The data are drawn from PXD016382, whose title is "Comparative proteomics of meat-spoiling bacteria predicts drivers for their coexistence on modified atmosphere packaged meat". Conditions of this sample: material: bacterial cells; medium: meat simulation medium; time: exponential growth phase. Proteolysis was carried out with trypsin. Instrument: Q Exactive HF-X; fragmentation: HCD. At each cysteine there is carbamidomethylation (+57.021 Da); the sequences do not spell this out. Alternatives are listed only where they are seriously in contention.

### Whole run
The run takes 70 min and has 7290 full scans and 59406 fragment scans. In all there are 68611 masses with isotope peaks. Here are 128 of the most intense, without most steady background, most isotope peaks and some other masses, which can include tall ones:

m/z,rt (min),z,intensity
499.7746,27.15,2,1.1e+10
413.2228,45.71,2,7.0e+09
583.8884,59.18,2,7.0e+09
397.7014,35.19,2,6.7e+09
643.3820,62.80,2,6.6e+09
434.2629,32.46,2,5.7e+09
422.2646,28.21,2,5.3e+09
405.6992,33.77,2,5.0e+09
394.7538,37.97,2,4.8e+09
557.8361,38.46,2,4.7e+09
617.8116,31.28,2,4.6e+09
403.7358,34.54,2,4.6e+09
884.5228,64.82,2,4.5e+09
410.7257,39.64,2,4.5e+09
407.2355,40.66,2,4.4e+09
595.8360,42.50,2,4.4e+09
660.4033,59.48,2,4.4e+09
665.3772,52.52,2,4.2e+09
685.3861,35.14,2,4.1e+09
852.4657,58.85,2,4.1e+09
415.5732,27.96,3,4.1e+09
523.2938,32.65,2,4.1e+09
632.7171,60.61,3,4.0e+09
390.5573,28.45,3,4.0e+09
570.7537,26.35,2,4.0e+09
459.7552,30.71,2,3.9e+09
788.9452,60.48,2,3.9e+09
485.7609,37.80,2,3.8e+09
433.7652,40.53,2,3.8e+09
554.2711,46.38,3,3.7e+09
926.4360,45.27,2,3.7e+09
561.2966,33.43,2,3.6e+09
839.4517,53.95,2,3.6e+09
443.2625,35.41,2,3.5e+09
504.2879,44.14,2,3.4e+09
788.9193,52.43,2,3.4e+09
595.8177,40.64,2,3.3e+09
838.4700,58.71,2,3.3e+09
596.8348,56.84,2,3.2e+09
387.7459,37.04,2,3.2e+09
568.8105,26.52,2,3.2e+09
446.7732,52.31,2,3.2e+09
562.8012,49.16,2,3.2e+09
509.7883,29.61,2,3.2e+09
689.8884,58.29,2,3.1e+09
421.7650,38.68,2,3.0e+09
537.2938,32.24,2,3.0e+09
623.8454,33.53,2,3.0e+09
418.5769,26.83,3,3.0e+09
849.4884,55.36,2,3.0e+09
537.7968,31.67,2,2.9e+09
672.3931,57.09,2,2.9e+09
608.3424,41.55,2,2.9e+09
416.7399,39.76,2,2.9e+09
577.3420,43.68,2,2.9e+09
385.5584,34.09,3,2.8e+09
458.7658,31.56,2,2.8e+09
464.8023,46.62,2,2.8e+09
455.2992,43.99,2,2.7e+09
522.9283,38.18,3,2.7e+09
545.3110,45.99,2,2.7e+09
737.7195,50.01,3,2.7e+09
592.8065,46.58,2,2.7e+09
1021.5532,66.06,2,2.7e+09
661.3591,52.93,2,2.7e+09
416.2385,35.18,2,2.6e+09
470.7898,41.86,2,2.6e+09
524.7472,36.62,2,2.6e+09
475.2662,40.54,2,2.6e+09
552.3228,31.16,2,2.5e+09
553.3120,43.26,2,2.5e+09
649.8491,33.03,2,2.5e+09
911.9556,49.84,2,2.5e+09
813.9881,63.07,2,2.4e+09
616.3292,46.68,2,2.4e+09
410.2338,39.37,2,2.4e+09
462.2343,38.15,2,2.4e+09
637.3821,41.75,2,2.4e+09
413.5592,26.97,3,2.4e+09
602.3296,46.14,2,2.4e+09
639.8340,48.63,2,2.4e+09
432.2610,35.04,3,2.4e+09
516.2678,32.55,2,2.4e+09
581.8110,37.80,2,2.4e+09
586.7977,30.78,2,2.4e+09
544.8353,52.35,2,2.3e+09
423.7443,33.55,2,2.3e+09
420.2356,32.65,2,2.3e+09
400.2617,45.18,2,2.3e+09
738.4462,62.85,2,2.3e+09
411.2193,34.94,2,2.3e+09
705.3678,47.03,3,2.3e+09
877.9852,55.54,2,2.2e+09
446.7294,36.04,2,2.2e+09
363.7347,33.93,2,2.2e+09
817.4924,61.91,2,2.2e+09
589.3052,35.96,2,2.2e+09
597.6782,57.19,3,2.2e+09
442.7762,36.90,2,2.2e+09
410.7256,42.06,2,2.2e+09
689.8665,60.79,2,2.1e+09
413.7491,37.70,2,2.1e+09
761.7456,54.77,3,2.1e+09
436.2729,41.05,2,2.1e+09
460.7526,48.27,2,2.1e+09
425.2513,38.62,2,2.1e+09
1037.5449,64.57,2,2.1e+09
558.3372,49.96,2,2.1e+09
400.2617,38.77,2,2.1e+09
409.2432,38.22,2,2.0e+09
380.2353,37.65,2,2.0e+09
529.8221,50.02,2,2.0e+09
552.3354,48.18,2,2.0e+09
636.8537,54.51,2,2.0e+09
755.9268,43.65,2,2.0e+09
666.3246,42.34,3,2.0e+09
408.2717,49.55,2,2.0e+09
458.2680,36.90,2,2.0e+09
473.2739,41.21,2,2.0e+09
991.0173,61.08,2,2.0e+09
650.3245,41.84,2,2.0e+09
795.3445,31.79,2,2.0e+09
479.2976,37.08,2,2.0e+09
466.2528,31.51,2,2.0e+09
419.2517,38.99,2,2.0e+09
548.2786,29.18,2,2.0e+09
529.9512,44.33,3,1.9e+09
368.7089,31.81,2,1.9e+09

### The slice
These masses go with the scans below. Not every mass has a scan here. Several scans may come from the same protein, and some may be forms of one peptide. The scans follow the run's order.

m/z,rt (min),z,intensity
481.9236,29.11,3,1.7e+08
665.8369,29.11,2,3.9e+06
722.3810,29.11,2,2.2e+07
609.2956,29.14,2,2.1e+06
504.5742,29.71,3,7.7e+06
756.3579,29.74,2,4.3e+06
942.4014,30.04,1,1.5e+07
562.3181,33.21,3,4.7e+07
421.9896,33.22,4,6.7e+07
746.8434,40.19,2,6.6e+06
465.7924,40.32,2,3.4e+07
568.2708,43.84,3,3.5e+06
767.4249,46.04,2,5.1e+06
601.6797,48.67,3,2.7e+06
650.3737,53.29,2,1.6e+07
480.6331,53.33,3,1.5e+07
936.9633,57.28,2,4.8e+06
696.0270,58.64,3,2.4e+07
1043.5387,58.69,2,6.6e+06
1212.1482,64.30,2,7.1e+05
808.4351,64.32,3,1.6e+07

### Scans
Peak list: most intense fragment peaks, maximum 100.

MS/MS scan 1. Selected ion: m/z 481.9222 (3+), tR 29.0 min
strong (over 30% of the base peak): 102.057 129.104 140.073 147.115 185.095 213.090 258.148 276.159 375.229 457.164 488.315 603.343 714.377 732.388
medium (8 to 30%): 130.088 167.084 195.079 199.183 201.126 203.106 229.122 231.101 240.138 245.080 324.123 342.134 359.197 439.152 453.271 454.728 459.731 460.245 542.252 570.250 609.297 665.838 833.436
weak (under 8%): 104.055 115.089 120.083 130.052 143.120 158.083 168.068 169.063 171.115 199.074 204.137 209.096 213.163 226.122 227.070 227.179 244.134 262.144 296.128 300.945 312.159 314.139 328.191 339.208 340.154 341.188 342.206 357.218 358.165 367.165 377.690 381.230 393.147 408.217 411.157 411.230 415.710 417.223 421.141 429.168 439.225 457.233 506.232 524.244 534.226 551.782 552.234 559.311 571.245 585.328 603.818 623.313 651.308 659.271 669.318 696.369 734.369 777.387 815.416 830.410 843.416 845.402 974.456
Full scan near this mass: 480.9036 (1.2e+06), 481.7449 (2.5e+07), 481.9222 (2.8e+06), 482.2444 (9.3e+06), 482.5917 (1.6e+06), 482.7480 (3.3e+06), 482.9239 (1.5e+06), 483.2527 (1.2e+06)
Sequence: ILDKEGNDVTPDK
Confidence: confident, 99%
Other possibilities: none
Assignments: 102.06 immonium E, 129.10 y1-H2O, 130.09 y1-NH3, 147.12 y1, 199.18 a2, 227.18 b2, 244.13 y2-H2O, 262.14 y2, 341.19 y3-H2O, 342.21 b3, 359.20 y3, 453.27 b4-NH3, 460.25 y4, 551.78 y10(2+), 559.31 y5, 609.30 y11(2+), 665.84 y12(2+), 845.40 y8, 974.46 y9

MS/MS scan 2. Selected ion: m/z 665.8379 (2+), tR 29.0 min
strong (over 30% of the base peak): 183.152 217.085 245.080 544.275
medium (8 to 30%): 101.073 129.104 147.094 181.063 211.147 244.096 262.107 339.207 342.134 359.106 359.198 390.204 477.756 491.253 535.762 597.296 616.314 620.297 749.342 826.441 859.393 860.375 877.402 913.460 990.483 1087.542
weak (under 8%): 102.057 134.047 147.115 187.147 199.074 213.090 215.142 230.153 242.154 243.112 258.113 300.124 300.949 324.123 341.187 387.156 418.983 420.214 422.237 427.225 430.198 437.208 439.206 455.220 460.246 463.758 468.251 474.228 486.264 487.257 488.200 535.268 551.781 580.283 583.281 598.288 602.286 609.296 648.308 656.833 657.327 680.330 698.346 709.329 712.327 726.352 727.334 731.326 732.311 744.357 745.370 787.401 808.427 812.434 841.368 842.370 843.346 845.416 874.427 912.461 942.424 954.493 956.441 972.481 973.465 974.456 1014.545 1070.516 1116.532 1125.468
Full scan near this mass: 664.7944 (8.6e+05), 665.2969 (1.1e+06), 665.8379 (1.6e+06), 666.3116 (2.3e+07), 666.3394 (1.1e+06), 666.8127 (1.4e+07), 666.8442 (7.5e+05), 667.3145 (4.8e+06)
Against scan 1, this peptide measures about 113.08 Da lighter. The two peak together, so the shorter may have broken off the longer in the ion source. Shared peaks include that scan's y1, y3, y4, y8, y9, y10(2+) and y11(2+).
Sequence: LDKEGNDVTPDK
Confidence: probable, 90%
Other possibilities: none
Assignments: 102.06 immonium E, 129.10 y1-H2O, 147.12 y1, 339.21 b3-H2O, 341.19 y3-H2O, 359.20 y3, 460.25 y4, 468.25 b4-H2O, 486.26 b4, 535.27 b10(2+), 551.78 y10(2+), 609.30 y11(2+), 656.83 prec-H2O(2+), 657.33 b6, 845.42 y8, 956.44 y9-H2O, 972.48 b9, 974.46 y9

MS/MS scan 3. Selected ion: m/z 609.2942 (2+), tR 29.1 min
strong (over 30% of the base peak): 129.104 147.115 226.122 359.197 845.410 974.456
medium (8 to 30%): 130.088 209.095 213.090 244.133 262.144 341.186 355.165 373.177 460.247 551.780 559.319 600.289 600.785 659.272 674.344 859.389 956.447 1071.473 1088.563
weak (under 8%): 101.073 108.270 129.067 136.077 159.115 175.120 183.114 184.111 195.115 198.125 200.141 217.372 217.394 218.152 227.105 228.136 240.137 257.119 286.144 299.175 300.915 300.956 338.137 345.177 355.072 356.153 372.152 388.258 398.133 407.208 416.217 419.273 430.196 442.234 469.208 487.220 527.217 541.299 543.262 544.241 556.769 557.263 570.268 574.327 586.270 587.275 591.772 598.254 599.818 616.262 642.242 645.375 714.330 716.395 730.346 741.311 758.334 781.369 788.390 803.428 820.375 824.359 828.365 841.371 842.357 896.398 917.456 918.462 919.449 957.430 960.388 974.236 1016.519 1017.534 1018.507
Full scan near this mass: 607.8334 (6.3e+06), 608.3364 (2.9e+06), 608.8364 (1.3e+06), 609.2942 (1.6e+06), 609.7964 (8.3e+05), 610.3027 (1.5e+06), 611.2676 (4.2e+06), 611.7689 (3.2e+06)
Compared with scan 2, the neutral mass is about 113.09 Da lighter. The two peak together, so the shorter may have broken off the longer in the ion source. The peaks in common include that scan's y1, y3, y4, y8, y9 and y10(2+). Shifted by that mass: scan 2's b4 to 373.18 (b3 here), b6 to 544.24 (b5 here), b9 to 859.39 (b8 here).
Sequence: DKEGNDVTPDK
Confidence: confident, 99%
Other possibilities: none
Assignments: 129.10 y1-H2O, 130.09 y1-NH3, 147.12 y1, 213.09 int PD, 226.12 b2-H2O, 227.11 b2-NH3, 244.13 b2, 262.14 y2, 341.19 y3-H2O, 355.17 b3-H2O, 356.15 b3-NH3, 359.20 y3, 373.18 b3, 430.20 b4, 442.23 y4-H2O, 460.25 y4, 527.22 b5-NH3, 543.26 y10-NH3(2+), 544.24 b5, 551.78 y10(2+), 559.32 y5, 600.29 prec-H2O(2+), 600.79 prec-NH3(2+), 642.24 b6-NH3, 659.27 b6, 674.34 y6, 741.31 b7-NH3, 788.39 y7, 842.36 b8-NH3, 845.41 y8, 859.39 b8, 956.45 b9, 957.43 y9-NH3, 974.46 y9, 1071.47 b10

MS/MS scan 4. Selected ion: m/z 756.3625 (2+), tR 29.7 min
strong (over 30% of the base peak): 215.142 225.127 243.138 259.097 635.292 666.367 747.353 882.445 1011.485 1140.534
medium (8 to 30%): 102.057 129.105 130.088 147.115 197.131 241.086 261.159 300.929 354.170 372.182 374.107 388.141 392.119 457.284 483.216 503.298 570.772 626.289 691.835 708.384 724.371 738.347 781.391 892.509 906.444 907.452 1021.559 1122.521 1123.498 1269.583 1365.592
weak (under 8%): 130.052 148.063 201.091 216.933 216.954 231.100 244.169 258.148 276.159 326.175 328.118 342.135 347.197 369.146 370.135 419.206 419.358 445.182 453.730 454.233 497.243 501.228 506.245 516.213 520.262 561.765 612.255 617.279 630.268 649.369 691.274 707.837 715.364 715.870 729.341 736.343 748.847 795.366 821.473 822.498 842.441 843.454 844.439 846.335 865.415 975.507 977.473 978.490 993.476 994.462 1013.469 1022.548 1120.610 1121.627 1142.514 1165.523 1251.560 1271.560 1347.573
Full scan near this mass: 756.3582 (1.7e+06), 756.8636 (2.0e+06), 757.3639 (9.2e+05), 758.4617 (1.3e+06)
Sequence: ELEEETDYRAEK
Confidence: probable, 90%
Other possibilities: none
Assignments: 102.06 a1, 129.11 y1-H2O, 130.09 y1-NH3, 147.12 y1, 201.09 int AE, 215.14 a2, 225.13 b2-H2O, 231.10 int ET, 241.09 int EE-H2O, 243.14 b2, 258.15 y2-H2O, 259.10 int EE, 276.16 y2, 347.20 y3, 354.17 b3-H2O, 372.18 b3, 388.14 int EEE, 483.22 b4-H2O, 497.24 y8-H2O(2+), 501.23 b4, 503.30 y4, 506.25 y8(2+), 520.26 int YRAE, 561.77 y9-H2O(2+), 570.77 y9(2+), 612.26 b5-H2O, 626.29 y10-H2O(2+), 630.27 b5, 635.29 y10(2+), 666.37 y5, 691.84 y11(2+), 747.35 prec-H2O(2+), 781.39 y6, 865.42 y7-NH3, 882.45 y7, 993.48 y8-H2O, 994.46 y8-NH3, 1011.49 y8, 1122.52 y9-H2O, 1123.50 y9-NH3, 1140.53 y9, 1165.52 b9, 1251.56 y10-H2O, 1269.58 y10, 1347.57 b11-H2O, 1365.59 b11

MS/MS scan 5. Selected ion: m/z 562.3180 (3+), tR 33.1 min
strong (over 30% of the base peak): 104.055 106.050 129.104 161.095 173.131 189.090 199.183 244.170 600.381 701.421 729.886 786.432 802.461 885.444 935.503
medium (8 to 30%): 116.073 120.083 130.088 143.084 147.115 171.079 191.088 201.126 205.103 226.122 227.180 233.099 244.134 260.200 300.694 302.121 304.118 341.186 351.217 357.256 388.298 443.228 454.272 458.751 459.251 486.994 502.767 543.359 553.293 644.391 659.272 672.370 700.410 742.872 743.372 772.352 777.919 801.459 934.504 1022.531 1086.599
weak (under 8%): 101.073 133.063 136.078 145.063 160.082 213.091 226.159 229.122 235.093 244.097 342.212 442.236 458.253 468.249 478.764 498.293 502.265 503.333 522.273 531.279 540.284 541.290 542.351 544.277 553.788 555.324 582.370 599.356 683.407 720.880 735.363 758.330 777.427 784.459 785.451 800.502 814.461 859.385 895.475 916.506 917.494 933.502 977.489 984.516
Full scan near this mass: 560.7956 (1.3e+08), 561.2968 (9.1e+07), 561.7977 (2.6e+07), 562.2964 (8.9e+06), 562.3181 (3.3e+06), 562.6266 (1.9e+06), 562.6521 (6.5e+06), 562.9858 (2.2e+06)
Compared with scan 1, the neutral mass is about 241.19 Da heavier. Recurring here: that scan's b2 and y1. Shifted by that mass: that scan's y2 to 503.33 (y4 here), y3 to 600.38 (y5 here), y4 to 701.42 (y6 here), y5 to 800.50 (y7 here), y8 to 1086.60 (y10 here).
Sequence: ILDKEGNDVTPDKLK
Confidence: confident, 99%
Other possibilities: none
Assignments: 129.10 y1-H2O, 130.09 y1-NH3, 147.12 y1, 199.18 a2, 227.18 b2, 260.20 y2, 300.69 y5(2+), 341.19 int PDK, 342.21 y6-H2O(2+), 351.22 y6(2+), 388.30 y3, 442.24 int TPDK, 443.23 b8(2+), 454.27 int PDKL, 503.33 y4, 582.37 y5-H2O, 599.36 b5, 600.38 y5, 672.37 y12(2+), 683.41 y6-H2O, 701.42 y6, 720.88 y13-H2O(2+), 729.89 y13(2+), 777.43 y14-H2O(2+), 777.92 y14-NH3(2+), 786.43 y14(2+), 800.50 y7, 885.44 b8, 984.52 b9, 1086.60 y10

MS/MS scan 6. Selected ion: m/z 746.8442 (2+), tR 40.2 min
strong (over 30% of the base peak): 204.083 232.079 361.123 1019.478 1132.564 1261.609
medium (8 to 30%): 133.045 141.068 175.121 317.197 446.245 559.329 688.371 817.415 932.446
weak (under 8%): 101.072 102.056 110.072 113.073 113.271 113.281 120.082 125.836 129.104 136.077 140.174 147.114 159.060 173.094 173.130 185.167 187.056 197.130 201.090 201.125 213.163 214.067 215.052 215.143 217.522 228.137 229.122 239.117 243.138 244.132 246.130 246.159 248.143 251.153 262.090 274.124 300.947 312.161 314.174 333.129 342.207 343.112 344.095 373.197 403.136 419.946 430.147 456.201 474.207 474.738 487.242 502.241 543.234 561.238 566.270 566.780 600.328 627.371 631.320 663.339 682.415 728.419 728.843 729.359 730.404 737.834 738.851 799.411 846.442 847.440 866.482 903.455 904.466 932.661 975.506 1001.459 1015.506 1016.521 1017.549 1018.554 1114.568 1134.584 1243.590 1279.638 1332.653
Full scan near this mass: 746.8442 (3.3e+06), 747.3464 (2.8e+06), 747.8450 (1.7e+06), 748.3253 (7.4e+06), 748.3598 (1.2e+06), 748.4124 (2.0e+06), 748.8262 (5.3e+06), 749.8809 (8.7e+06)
Sequence: CAELSDEELEAAR
Confidence: confident, 99%
Other possibilities: none
Assignments: 102.06 immonium E, 133.05 a1, 173.09 int AE-CO, 173.13 int LS-CO, 175.12 y1, 201.09 int AE, 201.13 int LS, 204.08 a2, 214.07 b2-H2O, 215.14 int EL-CO, 232.08 b2, 243.14 int EL, 246.16 y2, 314.17 int AEL, 317.20 y3, 333.13 a3, 343.11 b3-H2O, 361.12 b3, 446.25 y4, 456.20 b4-H2O, 474.21 b4, 543.23 b5-H2O, 559.33 y5, 561.24 b5, 566.78 y10(2+), 688.37 y6, 737.83 prec-H2O(2+), 799.41 y7-H2O, 817.42 y7, 932.45 y8, 1001.46 y9-H2O, 1019.48 y9, 1132.56 y10, 1243.59 y11-H2O, 1261.61 y11, 1332.65 y12

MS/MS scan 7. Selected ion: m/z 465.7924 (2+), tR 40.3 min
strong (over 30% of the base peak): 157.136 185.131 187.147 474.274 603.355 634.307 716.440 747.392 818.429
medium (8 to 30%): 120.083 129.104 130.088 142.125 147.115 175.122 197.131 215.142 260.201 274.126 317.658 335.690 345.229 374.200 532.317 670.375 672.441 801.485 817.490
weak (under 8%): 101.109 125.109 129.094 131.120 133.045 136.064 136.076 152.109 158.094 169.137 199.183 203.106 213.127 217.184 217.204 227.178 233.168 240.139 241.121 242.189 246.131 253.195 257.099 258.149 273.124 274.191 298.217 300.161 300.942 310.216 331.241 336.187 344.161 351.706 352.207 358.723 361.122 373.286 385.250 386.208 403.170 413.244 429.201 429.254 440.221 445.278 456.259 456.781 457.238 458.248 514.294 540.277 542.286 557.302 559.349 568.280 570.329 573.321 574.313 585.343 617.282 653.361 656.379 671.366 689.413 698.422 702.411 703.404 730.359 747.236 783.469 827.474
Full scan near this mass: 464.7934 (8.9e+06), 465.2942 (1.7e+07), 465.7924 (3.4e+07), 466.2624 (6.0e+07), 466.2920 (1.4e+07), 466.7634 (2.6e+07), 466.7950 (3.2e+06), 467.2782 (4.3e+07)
Sequence: LTIASNALK
Confidence: confident, 99%
Other possibilities: none
Assignments: 101.11 immonium K, 129.10 y1-H2O, 130.09 y1-NH3, 147.12 y1, 187.15 a2, 197.13 b2-H2O, 215.14 b2, 242.19 y2-H2O, 258.15 y5-NH3(2+), 260.20 y2, 273.12 int ASN, 310.22 b3-H2O, 331.24 y3, 344.16 int ASNA, 358.72 y7(2+), 386.21 int IASN, 532.32 y5, 585.34 y6-H2O, 603.36 y6, 716.44 y7, 817.49 y8
Probably mixed in: LALCEAVR, 2+, precursor 466.26. Ions: 175.12 y1, 185.13 b2, 274.19 y2, 298.22 b3, 345.23 y3, 458.25 b4, 474.27 y4, 634.31 y5, 747.39 y6, 818.43 y7

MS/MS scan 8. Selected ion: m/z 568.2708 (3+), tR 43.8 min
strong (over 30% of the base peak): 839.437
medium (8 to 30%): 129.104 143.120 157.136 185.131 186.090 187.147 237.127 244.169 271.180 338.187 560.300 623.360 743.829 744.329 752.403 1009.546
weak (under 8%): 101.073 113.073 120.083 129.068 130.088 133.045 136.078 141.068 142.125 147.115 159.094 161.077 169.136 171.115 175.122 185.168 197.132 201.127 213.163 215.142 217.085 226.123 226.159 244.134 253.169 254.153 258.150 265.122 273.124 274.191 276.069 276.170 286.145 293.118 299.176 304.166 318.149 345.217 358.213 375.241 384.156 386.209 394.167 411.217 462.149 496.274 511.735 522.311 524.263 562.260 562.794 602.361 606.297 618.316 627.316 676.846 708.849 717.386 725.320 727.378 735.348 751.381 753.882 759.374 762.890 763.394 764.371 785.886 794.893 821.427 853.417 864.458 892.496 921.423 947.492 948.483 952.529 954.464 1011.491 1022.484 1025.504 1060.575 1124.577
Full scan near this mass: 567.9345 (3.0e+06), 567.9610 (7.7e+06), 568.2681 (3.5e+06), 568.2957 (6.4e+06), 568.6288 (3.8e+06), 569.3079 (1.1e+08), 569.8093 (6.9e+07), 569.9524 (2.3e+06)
Sequence: TICDWATKYEEER isolated at M+2
Confidence: probable, 90%
Other possibilities: none
Assignments: 133.05 immonium C(cam), 136.08 immonium Y, 159.09 immonium W, 175.12 y1, 187.15 a2, 197.13 b2-H2O, 215.14 b2, 304.17 y2, 562.26 y4, 606.30 y9(2+), 725.32 y5, 743.83 y11(2+), 744.33 y11(2+) iso1, 853.42 y6, 954.46 y7, 1025.50 y8

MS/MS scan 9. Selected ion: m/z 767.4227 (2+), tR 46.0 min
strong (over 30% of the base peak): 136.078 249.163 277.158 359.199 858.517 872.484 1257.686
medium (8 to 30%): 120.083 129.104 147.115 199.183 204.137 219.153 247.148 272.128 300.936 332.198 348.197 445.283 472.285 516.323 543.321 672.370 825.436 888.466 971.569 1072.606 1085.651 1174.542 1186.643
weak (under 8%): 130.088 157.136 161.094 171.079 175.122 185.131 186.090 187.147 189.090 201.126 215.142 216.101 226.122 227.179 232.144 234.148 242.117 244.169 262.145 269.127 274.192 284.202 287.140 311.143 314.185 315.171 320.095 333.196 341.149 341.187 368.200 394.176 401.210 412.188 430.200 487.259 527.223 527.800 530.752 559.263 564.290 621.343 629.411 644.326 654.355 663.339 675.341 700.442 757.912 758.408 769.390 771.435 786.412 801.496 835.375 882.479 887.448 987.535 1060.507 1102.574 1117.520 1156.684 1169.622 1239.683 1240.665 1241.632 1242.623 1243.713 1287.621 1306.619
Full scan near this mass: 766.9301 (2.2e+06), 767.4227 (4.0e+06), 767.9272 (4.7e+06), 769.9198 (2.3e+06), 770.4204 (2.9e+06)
Sequence: YIANTVTVEALPDK
Confidence: confident, 99%
Other possibilities: none
Assignments: 129.10 y1-H2O, 130.09 y1-NH3, 136.08 immonium Y, 147.12 y1, 157.14 int IA-CO, 185.13 int IA, 186.09 int AN, 201.13 int TV, 216.10 int NT, 249.16 a2, 262.15 y2, 269.13 int ANT-H2O, 277.16 b2, 287.14 int ANT, 315.17 int NTV, 341.19 y3-H2O, 348.20 b3, 359.20 y3, 401.21 int TVEA, 472.29 y4, 527.80 y10-H2O(2+), 543.32 y5, 654.36 y6-H2O, 672.37 y6, 771.44 y7, 872.48 y8, 1072.61 y10, 1169.62 y11-NH3, 1186.64 y11, 1239.68 y12-H2O, 1240.67 y12-NH3, 1257.69 y12
Probably mixed in: STTSANLGTALALQGK, 2+, precursor 766.93. Ions: 189.09 b2, 204.14 y2, 332.20 y3, 445.28 y4, 516.32 y5, 629.41 y6, 675.34 b7, 700.44 y7, 801.50 y8, 858.52 y9, 1085.65 y11, 1156.68 y12, 1243.71 y13

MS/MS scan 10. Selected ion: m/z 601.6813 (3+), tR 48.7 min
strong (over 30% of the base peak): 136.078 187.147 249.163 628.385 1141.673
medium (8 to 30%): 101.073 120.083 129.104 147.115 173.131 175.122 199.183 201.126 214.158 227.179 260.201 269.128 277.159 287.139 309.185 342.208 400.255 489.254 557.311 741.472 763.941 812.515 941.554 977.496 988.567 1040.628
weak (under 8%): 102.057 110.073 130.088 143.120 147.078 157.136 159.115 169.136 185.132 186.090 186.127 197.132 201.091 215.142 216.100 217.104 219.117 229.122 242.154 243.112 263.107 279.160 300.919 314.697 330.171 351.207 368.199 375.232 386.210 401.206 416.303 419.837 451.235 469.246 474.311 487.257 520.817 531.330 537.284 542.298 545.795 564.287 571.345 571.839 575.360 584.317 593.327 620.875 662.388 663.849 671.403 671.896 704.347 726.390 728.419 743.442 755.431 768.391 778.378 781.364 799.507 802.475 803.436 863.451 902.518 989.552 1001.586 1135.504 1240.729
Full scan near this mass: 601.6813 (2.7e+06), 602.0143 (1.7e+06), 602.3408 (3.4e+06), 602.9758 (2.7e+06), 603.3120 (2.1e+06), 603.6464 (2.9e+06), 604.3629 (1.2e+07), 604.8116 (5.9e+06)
Compared with scan 9, the neutral mass is about 269.19 Da heavier. Recurring here: scan 9's b2. Moved by the same mass: that scan's y1 to 416.30 (y3 here), y2 to 531.33 (y4 here), y3 to 628.39 (y5 here), y4 to 741.47 (y6 here), y5 to 812.52 (y7 here).
Sequence: YIANTVTVEALPDKLR
Confidence: confident, 99%
Other possibilities: none
Assignments: 102.06 immonium E, 136.08 immonium Y, 157.14 int IA-CO, 173.13 int TV-CO, 175.12 y1, 185.13 int IA, 186.09 int AN, 201.09 int EA, 201.13 int TV, 216.10 int NT, 229.12 int VE, 249.16 a2, 269.13 int ANT-H2O, 277.16 b2, 287.14 int ANT, 314.70 y5(2+), 330.17 int TVE, 386.21 int ANTV, 401.21 int TVEA, 416.30 y3, 520.82 y9(2+), 531.33 y4, 571.35 y10(2+), 620.88 y11(2+), 628.39 y5, 662.39 y12-H2O(2+), 671.40 y12(2+), 728.42 y13(2+), 741.47 y6, 755.43 y14-NH3(2+), 763.94 y14(2+), 812.52 y7, 941.55 y8, 1040.63 y9, 1141.67 y10, 1240.73 y11

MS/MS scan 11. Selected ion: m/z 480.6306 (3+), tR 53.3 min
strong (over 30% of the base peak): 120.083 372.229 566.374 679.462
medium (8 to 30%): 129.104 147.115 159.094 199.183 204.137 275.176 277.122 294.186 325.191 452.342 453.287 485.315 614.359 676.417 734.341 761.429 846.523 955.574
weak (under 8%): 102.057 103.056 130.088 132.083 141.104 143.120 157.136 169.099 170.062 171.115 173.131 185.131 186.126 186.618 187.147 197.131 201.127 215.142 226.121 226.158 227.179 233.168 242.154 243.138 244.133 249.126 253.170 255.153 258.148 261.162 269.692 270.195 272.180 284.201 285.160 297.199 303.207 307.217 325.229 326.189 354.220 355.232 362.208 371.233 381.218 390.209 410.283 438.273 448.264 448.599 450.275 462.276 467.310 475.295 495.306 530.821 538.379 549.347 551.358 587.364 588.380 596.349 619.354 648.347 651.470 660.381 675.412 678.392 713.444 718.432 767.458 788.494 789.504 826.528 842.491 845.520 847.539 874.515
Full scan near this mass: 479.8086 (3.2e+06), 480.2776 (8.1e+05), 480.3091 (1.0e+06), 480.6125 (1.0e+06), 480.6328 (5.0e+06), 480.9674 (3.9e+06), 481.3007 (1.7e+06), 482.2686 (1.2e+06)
Sequence: KPVGAILFEIPAGK
Confidence: confident, 99%
Other possibilities: none
Assignments: 102.06 immonium E, 120.08 immonium F, 129.10 y1-H2O, 130.09 y1-NH3, 141.10 int PA-CO, 147.12 y1, 157.14 int AI-CO, 169.10 int PA, 185.13 int AI, 186.13 y2-H2O, 186.62 y4(2+), 197.13 int PV, 199.18 int IL-CO, 204.14 y2, 215.14 int EI-CO, 226.12 int PAG, 226.16 b2, 227.18 int IL, 233.17 int LF-CO, 242.15 int GAI, 243.14 int EI, 249.13 int FE-CO, 258.15 y3-NH3, 261.16 int LF, 275.18 y3, 277.12 int FE, 307.22 b3-H2O, 325.19 int PVGA, 325.23 b3, 354.22 y4-H2O, 372.23 y4, 381.22 y7(2+), 390.21 int LFE, 453.29 b5, 485.32 y5, 538.38 a6, 549.35 b6-NH3, 566.37 b6, 596.35 y6-H2O, 614.36 y6, 679.46 b7, 761.43 y7, 826.53 b8, 874.52 y8, 955.57 b9
Probably mixed in: LGISLLGTGK, 2+, precursor 479.81. Ions: 171.12 b2, 284.20 b3, 362.21 y4, 371.23 b4, 475.30 y5, 588.38 y6, 675.41 y7, 788.49 y8, 845.52 y9

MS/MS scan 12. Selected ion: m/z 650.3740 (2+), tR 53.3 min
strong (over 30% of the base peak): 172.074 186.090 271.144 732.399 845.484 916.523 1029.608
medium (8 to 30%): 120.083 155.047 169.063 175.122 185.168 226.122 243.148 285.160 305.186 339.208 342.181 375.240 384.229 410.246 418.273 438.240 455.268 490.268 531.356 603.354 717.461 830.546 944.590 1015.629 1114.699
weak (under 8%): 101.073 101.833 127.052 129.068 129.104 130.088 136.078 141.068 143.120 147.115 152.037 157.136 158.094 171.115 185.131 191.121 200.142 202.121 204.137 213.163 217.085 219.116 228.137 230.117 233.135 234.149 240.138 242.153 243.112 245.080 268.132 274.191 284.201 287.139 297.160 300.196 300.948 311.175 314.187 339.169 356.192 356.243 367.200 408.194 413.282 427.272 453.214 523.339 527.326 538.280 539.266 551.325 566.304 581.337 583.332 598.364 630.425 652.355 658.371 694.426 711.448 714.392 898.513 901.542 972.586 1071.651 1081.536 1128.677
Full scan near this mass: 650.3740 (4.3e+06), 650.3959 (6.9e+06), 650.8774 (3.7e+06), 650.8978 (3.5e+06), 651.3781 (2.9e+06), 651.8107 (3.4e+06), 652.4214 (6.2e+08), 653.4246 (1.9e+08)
Sequence: GNVIALEIDTVR
Confidence: confident, 99%
Other possibilities: none
Assignments: 155.05 b2-NH3, 157.14 int IA-CO, 158.09 y1-NH3, 172.07 b2, 175.12 y1, 185.13 int IA, 185.17 int VI-CO, 213.16 int VI, 217.09 int DT, 243.15 a3, 271.14 b3, 274.19 y2, 284.20 int VIA, 367.20 b4-NH3, 375.24 y3, 384.23 b4, 427.27 a5, 438.24 b5-NH3, 455.27 b5, 490.27 y4, 551.33 b6-NH3, 603.35 y5, 714.39 y6-H2O, 732.40 y6, 845.48 y7, 898.51 y8-H2O, 916.52 y8, 1029.61 y9, 1128.68 y10
Probably mixed in: GQVANLSVLIASK, 2+, precursor 650.39. Ions: 147.12 y1, 186.09 b2, 234.15 y2, 285.16 b3, 305.19 y3, 418.27 y4, 531.36 y5, 583.33 b6, 630.43 y6, 717.46 y7, 830.55 y8, 944.59 y9, 1015.63 y10, 1114.70 y11

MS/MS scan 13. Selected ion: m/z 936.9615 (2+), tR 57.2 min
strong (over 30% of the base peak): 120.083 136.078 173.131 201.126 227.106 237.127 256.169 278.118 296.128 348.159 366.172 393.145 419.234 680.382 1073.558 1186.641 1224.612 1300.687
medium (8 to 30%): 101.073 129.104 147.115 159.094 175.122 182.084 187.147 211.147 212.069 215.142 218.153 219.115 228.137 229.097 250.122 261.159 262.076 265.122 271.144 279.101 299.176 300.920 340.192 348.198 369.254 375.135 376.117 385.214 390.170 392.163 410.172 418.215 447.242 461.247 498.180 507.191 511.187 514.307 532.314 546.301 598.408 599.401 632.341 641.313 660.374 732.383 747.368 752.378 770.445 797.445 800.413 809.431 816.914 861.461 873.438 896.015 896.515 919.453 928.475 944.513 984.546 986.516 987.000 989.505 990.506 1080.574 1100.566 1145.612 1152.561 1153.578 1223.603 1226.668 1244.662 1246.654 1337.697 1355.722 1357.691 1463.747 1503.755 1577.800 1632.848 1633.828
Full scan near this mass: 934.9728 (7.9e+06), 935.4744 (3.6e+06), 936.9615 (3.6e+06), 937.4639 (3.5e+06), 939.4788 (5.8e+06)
Sequence: TVFAIQHFELNYNNY
Confidence: confident, 99%
Other possibilities: none
Assignments: 101.07 immonium Q, 120.08 immonium F, 136.08 immonium Y, 173.13 a2, 182.08 y1, 201.13 b2, 278.12 y2-H2O, 279.10 y2-NH3, 296.13 y2, 348.20 b3, 392.16 y3-H2O, 393.15 y3-NH3, 410.17 y3, 419.23 b4, 514.31 b5-H2O, 532.31 b5, 660.37 b6, 732.38 b12(2+), 797.45 b7, 944.51 b8, 1073.56 b9, 1186.64 b10, 1300.69 b11, 1463.75 b12, 1577.80 b13

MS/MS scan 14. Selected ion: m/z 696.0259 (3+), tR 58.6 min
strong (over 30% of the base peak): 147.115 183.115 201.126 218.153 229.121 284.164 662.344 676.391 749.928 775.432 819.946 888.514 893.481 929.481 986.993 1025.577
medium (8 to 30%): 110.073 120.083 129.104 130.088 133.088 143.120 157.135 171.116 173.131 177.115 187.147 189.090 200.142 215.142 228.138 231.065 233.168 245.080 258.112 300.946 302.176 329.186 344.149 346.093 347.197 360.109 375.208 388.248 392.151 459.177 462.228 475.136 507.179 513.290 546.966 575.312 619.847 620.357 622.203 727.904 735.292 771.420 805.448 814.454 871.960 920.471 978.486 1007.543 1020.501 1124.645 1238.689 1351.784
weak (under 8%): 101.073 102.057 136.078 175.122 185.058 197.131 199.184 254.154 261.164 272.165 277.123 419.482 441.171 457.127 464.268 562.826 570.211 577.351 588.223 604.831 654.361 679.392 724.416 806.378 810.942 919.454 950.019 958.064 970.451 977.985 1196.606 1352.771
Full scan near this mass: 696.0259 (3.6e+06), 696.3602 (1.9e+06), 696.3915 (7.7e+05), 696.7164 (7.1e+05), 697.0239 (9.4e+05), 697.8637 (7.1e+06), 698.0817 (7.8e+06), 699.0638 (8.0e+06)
Sequence: LDDDEFLNVHLLSLDEAK
Confidence: confident, 99%
Other possibilities: none
Assignments: 102.06 immonium E, 110.07 immonium H, 120.08 immonium F, 129.10 y1-H2O, 130.09 y1-NH3, 147.12 y1, 200.14 y2-H2O, 201.13 a2, 218.15 y2, 228.14 int LN, 229.12 b2, 231.07 int DD, 233.17 int FL-CO, 245.08 int DE, 261.16 int FL, 277.12 int EF, 329.19 y3-H2O, 344.15 b3, 346.09 int DDD, 347.20 y3, 360.11 int DDE, 375.21 int FLN, 392.15 int DEF, 441.17 b4-H2O, 459.18 b4, 462.23 y4, 464.27 int LNVH, 475.14 int DDDE, 507.18 int DDEF, 513.29 y9(2+), 562.83 y10(2+), 570.21 b5-H2O, 575.31 y5, 588.22 b5, 619.85 y11(2+), 662.34 y6, 676.39 y12(2+), 735.29 b6, 749.93 y13(2+), 775.43 y7, 805.45 y14-H2O(2+), 814.45 y14(2+), 871.96 y15(2+), 888.51 y8, 920.47 y16-H2O(2+), 929.48 y16(2+), 977.99 y17-H2O(2+), 978.49 y17-NH3(2+), 986.99 y17(2+), 1025.58 y9, 1124.65 y10, 1238.69 y11, 1351.78 y12

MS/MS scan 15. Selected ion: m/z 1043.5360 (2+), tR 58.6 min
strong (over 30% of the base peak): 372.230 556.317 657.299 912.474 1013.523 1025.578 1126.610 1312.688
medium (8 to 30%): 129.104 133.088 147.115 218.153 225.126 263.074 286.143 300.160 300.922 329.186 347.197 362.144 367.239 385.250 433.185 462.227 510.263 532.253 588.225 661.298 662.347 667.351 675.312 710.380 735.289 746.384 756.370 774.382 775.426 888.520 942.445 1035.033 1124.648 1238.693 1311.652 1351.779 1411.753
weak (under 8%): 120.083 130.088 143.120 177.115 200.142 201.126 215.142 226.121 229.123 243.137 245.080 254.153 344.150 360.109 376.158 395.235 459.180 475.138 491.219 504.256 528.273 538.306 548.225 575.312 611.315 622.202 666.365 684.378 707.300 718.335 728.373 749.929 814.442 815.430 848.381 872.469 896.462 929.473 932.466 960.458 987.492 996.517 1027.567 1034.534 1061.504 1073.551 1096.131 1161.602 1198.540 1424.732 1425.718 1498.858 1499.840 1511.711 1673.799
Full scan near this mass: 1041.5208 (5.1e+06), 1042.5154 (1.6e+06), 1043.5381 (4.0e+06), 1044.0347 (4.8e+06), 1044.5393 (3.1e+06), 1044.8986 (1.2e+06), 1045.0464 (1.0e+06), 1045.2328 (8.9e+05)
Same neutral mass as scan 14, in a different charge state and at about the same time. The peaks in common include that scan's y8, y9, y10, y11, y12, y13(2+), y14(2+) and y16(2+).
Sequence: LDDDEFLNVHLLSLDEAK
Confidence: confident, 99%
Other possibilities: none
Assignments: 120.08 immonium F, 129.10 y1-H2O, 130.09 y1-NH3, 147.12 y1, 200.14 y2-H2O, 201.13 a2, 218.15 y2, 229.12 b2, 329.19 y3-H2O, 344.15 b3, 347.20 y3, 360.11 int DDE, 459.18 b4, 462.23 y4, 475.14 int DDDE, 504.26 int EFLN, 575.31 y5, 588.23 b5, 662.35 y6, 707.30 a6, 735.29 b6, 749.93 y13(2+), 775.43 y7, 814.44 y14(2+), 848.38 b7, 888.52 y8, 929.47 y16(2+), 1025.58 y9, 1034.53 prec-H2O(2+), 1035.03 prec-NH3(2+), 1061.50 b9, 1124.65 y10, 1238.69 y11, 1311.65 b11, 1351.78 y12, 1424.73 b12, 1498.86 y13
Probably mixed in: ELGIDM(+15.99)VWLTPMQPSPQK, 2+, precursor 1043.52. Ions: 243.14 b2, 300.16 b3, 372.23 y3, 528.27 b5, 556.32 y5, 675.31 b6, 684.38 y6, 774.38 b7, 912.47 y8, 960.46 b8, 1013.52 y9, 1073.55 b9, 1126.61 y10, 1312.69 y11, 1411.75 y12

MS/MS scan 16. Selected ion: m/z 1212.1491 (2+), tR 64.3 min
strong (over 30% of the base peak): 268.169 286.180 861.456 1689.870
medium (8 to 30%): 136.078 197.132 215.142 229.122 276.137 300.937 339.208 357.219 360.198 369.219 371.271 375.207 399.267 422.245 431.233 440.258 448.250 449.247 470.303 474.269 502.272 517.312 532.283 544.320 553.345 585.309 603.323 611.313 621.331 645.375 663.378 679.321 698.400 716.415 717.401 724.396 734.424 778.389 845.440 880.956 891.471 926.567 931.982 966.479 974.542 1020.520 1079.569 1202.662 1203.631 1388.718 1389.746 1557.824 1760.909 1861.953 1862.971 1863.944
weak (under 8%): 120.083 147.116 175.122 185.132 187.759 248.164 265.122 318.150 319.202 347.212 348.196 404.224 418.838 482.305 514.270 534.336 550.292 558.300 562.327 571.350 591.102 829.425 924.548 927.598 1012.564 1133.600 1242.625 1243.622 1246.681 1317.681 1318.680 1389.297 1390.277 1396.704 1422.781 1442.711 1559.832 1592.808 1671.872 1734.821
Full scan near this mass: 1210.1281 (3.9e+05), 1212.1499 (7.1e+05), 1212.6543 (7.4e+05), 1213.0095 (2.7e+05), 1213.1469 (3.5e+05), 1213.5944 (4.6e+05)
Sequence: LTALYTAPGFADEVIHIYEATK
Confidence: confident, 99%
Other possibilities: none
Assignments: 120.08 immonium F, 136.08 immonium Y, 147.12 y1, 197.13 b2-H2O, 215.14 b2, 248.16 y2, 268.17 b3-H2O, 276.14 int GFA, 286.18 b3, 319.20 y3, 348.20 int ALY, 371.27 a4, 399.27 b4, 448.25 y4, 449.25 int TALY, 534.34 a5, 544.32 b5-H2O, 562.33 b5, 611.31 y5, 645.38 b6-H2O, 663.38 b6, 716.42 b7-H2O, 724.40 y6, 734.42 b7, 845.44 y15(2+), 861.46 y7, 880.96 y16(2+), 974.54 y8, 1079.57 b20-H2O(2+), 1202.66 y10, 1203.63 prec-NH3(2+), 1317.68 y11, 1318.68 y11 iso1, 1388.72 y12, 1592.81 y14, 1671.87 y15-H2O, 1689.87 y15, 1760.91 y16, 1861.95 y17, 1862.97 y17 iso1

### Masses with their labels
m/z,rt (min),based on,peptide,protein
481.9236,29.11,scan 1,ILDKEGNDVTPDK,UPF0291 protein BTBSAS_100005 (A0A1D2LT98)
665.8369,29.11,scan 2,LDKEGNDVTPDK,UPF0291 protein BTBSAS_100005 (A0A1D2LT98)
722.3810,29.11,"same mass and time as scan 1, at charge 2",ILDKEGNDVTPDK,UPF0291 protein BTBSAS_100005 (A0A1D2LT98)
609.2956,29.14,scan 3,DKEGNDVTPDK,UPF0291 protein BTBSAS_100005 (A0A1D2LT98)
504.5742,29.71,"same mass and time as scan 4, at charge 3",ELEEETDYRAEK,NUDIX hydrolase (A0A1D2LV74)
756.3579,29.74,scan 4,ELEEETDYRAEK,NUDIX hydrolase (A0A1D2LV74)
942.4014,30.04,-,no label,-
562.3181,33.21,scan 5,ILDKEGNDVTPDKLK,UPF0291 protein BTBSAS_100005 (A0A1D2LT98)
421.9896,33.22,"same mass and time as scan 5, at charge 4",ILDKEGNDVTPDKLK,UPF0291 protein BTBSAS_100005 (A0A1D2LT98)
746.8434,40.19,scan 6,CAELSDEELEAAR,tag
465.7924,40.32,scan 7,LTIASNALK,NUDIX hydrolase (A0A1D2LV74)
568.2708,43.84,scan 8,TICDWATKYEEER isolated at M+2,tag
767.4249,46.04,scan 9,YIANTVTVEALPDK,whiA
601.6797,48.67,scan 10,YIANTVTVEALPDKLR,whiA
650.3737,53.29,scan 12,GNVIALEIDTVR,NUDIX hydrolase (A0A1D2LV74)
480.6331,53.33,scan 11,KPVGAILFEIPAGK,NUDIX hydrolase (A0A1D2LV74)
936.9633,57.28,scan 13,TVFAIQHFELNYNNY,NUDIX hydrolase (A0A1D2LV74)
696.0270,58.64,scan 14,LDDDEFLNVHLLSLDEAK,NUDIX hydrolase (A0A1D2LV74)
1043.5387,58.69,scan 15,LDDDEFLNVHLLSLDEAK,NUDIX hydrolase (A0A1D2LV74)
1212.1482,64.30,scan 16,LTALYTAPGFADEVIHIYEATK,NUDIX hydrolase (A0A1D2LV74)
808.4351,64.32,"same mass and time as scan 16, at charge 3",LTALYTAPGFADEVIHIYEATK,NUDIX hydrolase (A0A1D2LV74)

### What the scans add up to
- Scans 1, 2, 3 and 5: 4 peptides of UPF0291 protein BTBSAS_100005 (BTBSAS_100005, A0A1D2LT98). These scans cover residues 52-66 of its 86 residues.
- Scans 4, 7, 11, 12, 13, 14, 15 and 16: 7 peptides of NUDIX hydrolase (CNY62_09705, A0A1D2LV74). These scans cover residues 17-28, 65-78, 93-104, 108-156 and 169-183 of its 183 residues.
- Scans 6 and 8: 2 peptides of 3-methyl-adenine DNA glycosylase I, constitutive (tag, A0A1D2K642). These scans cover residues 2-14 and 69-81 of its 188 residues.
- Scans 9 and 10: 2 peptides of Probable cell division protein WhiA (whiA, A0A1D2LG25). These scans cover residues 247-262 of its 319 residues.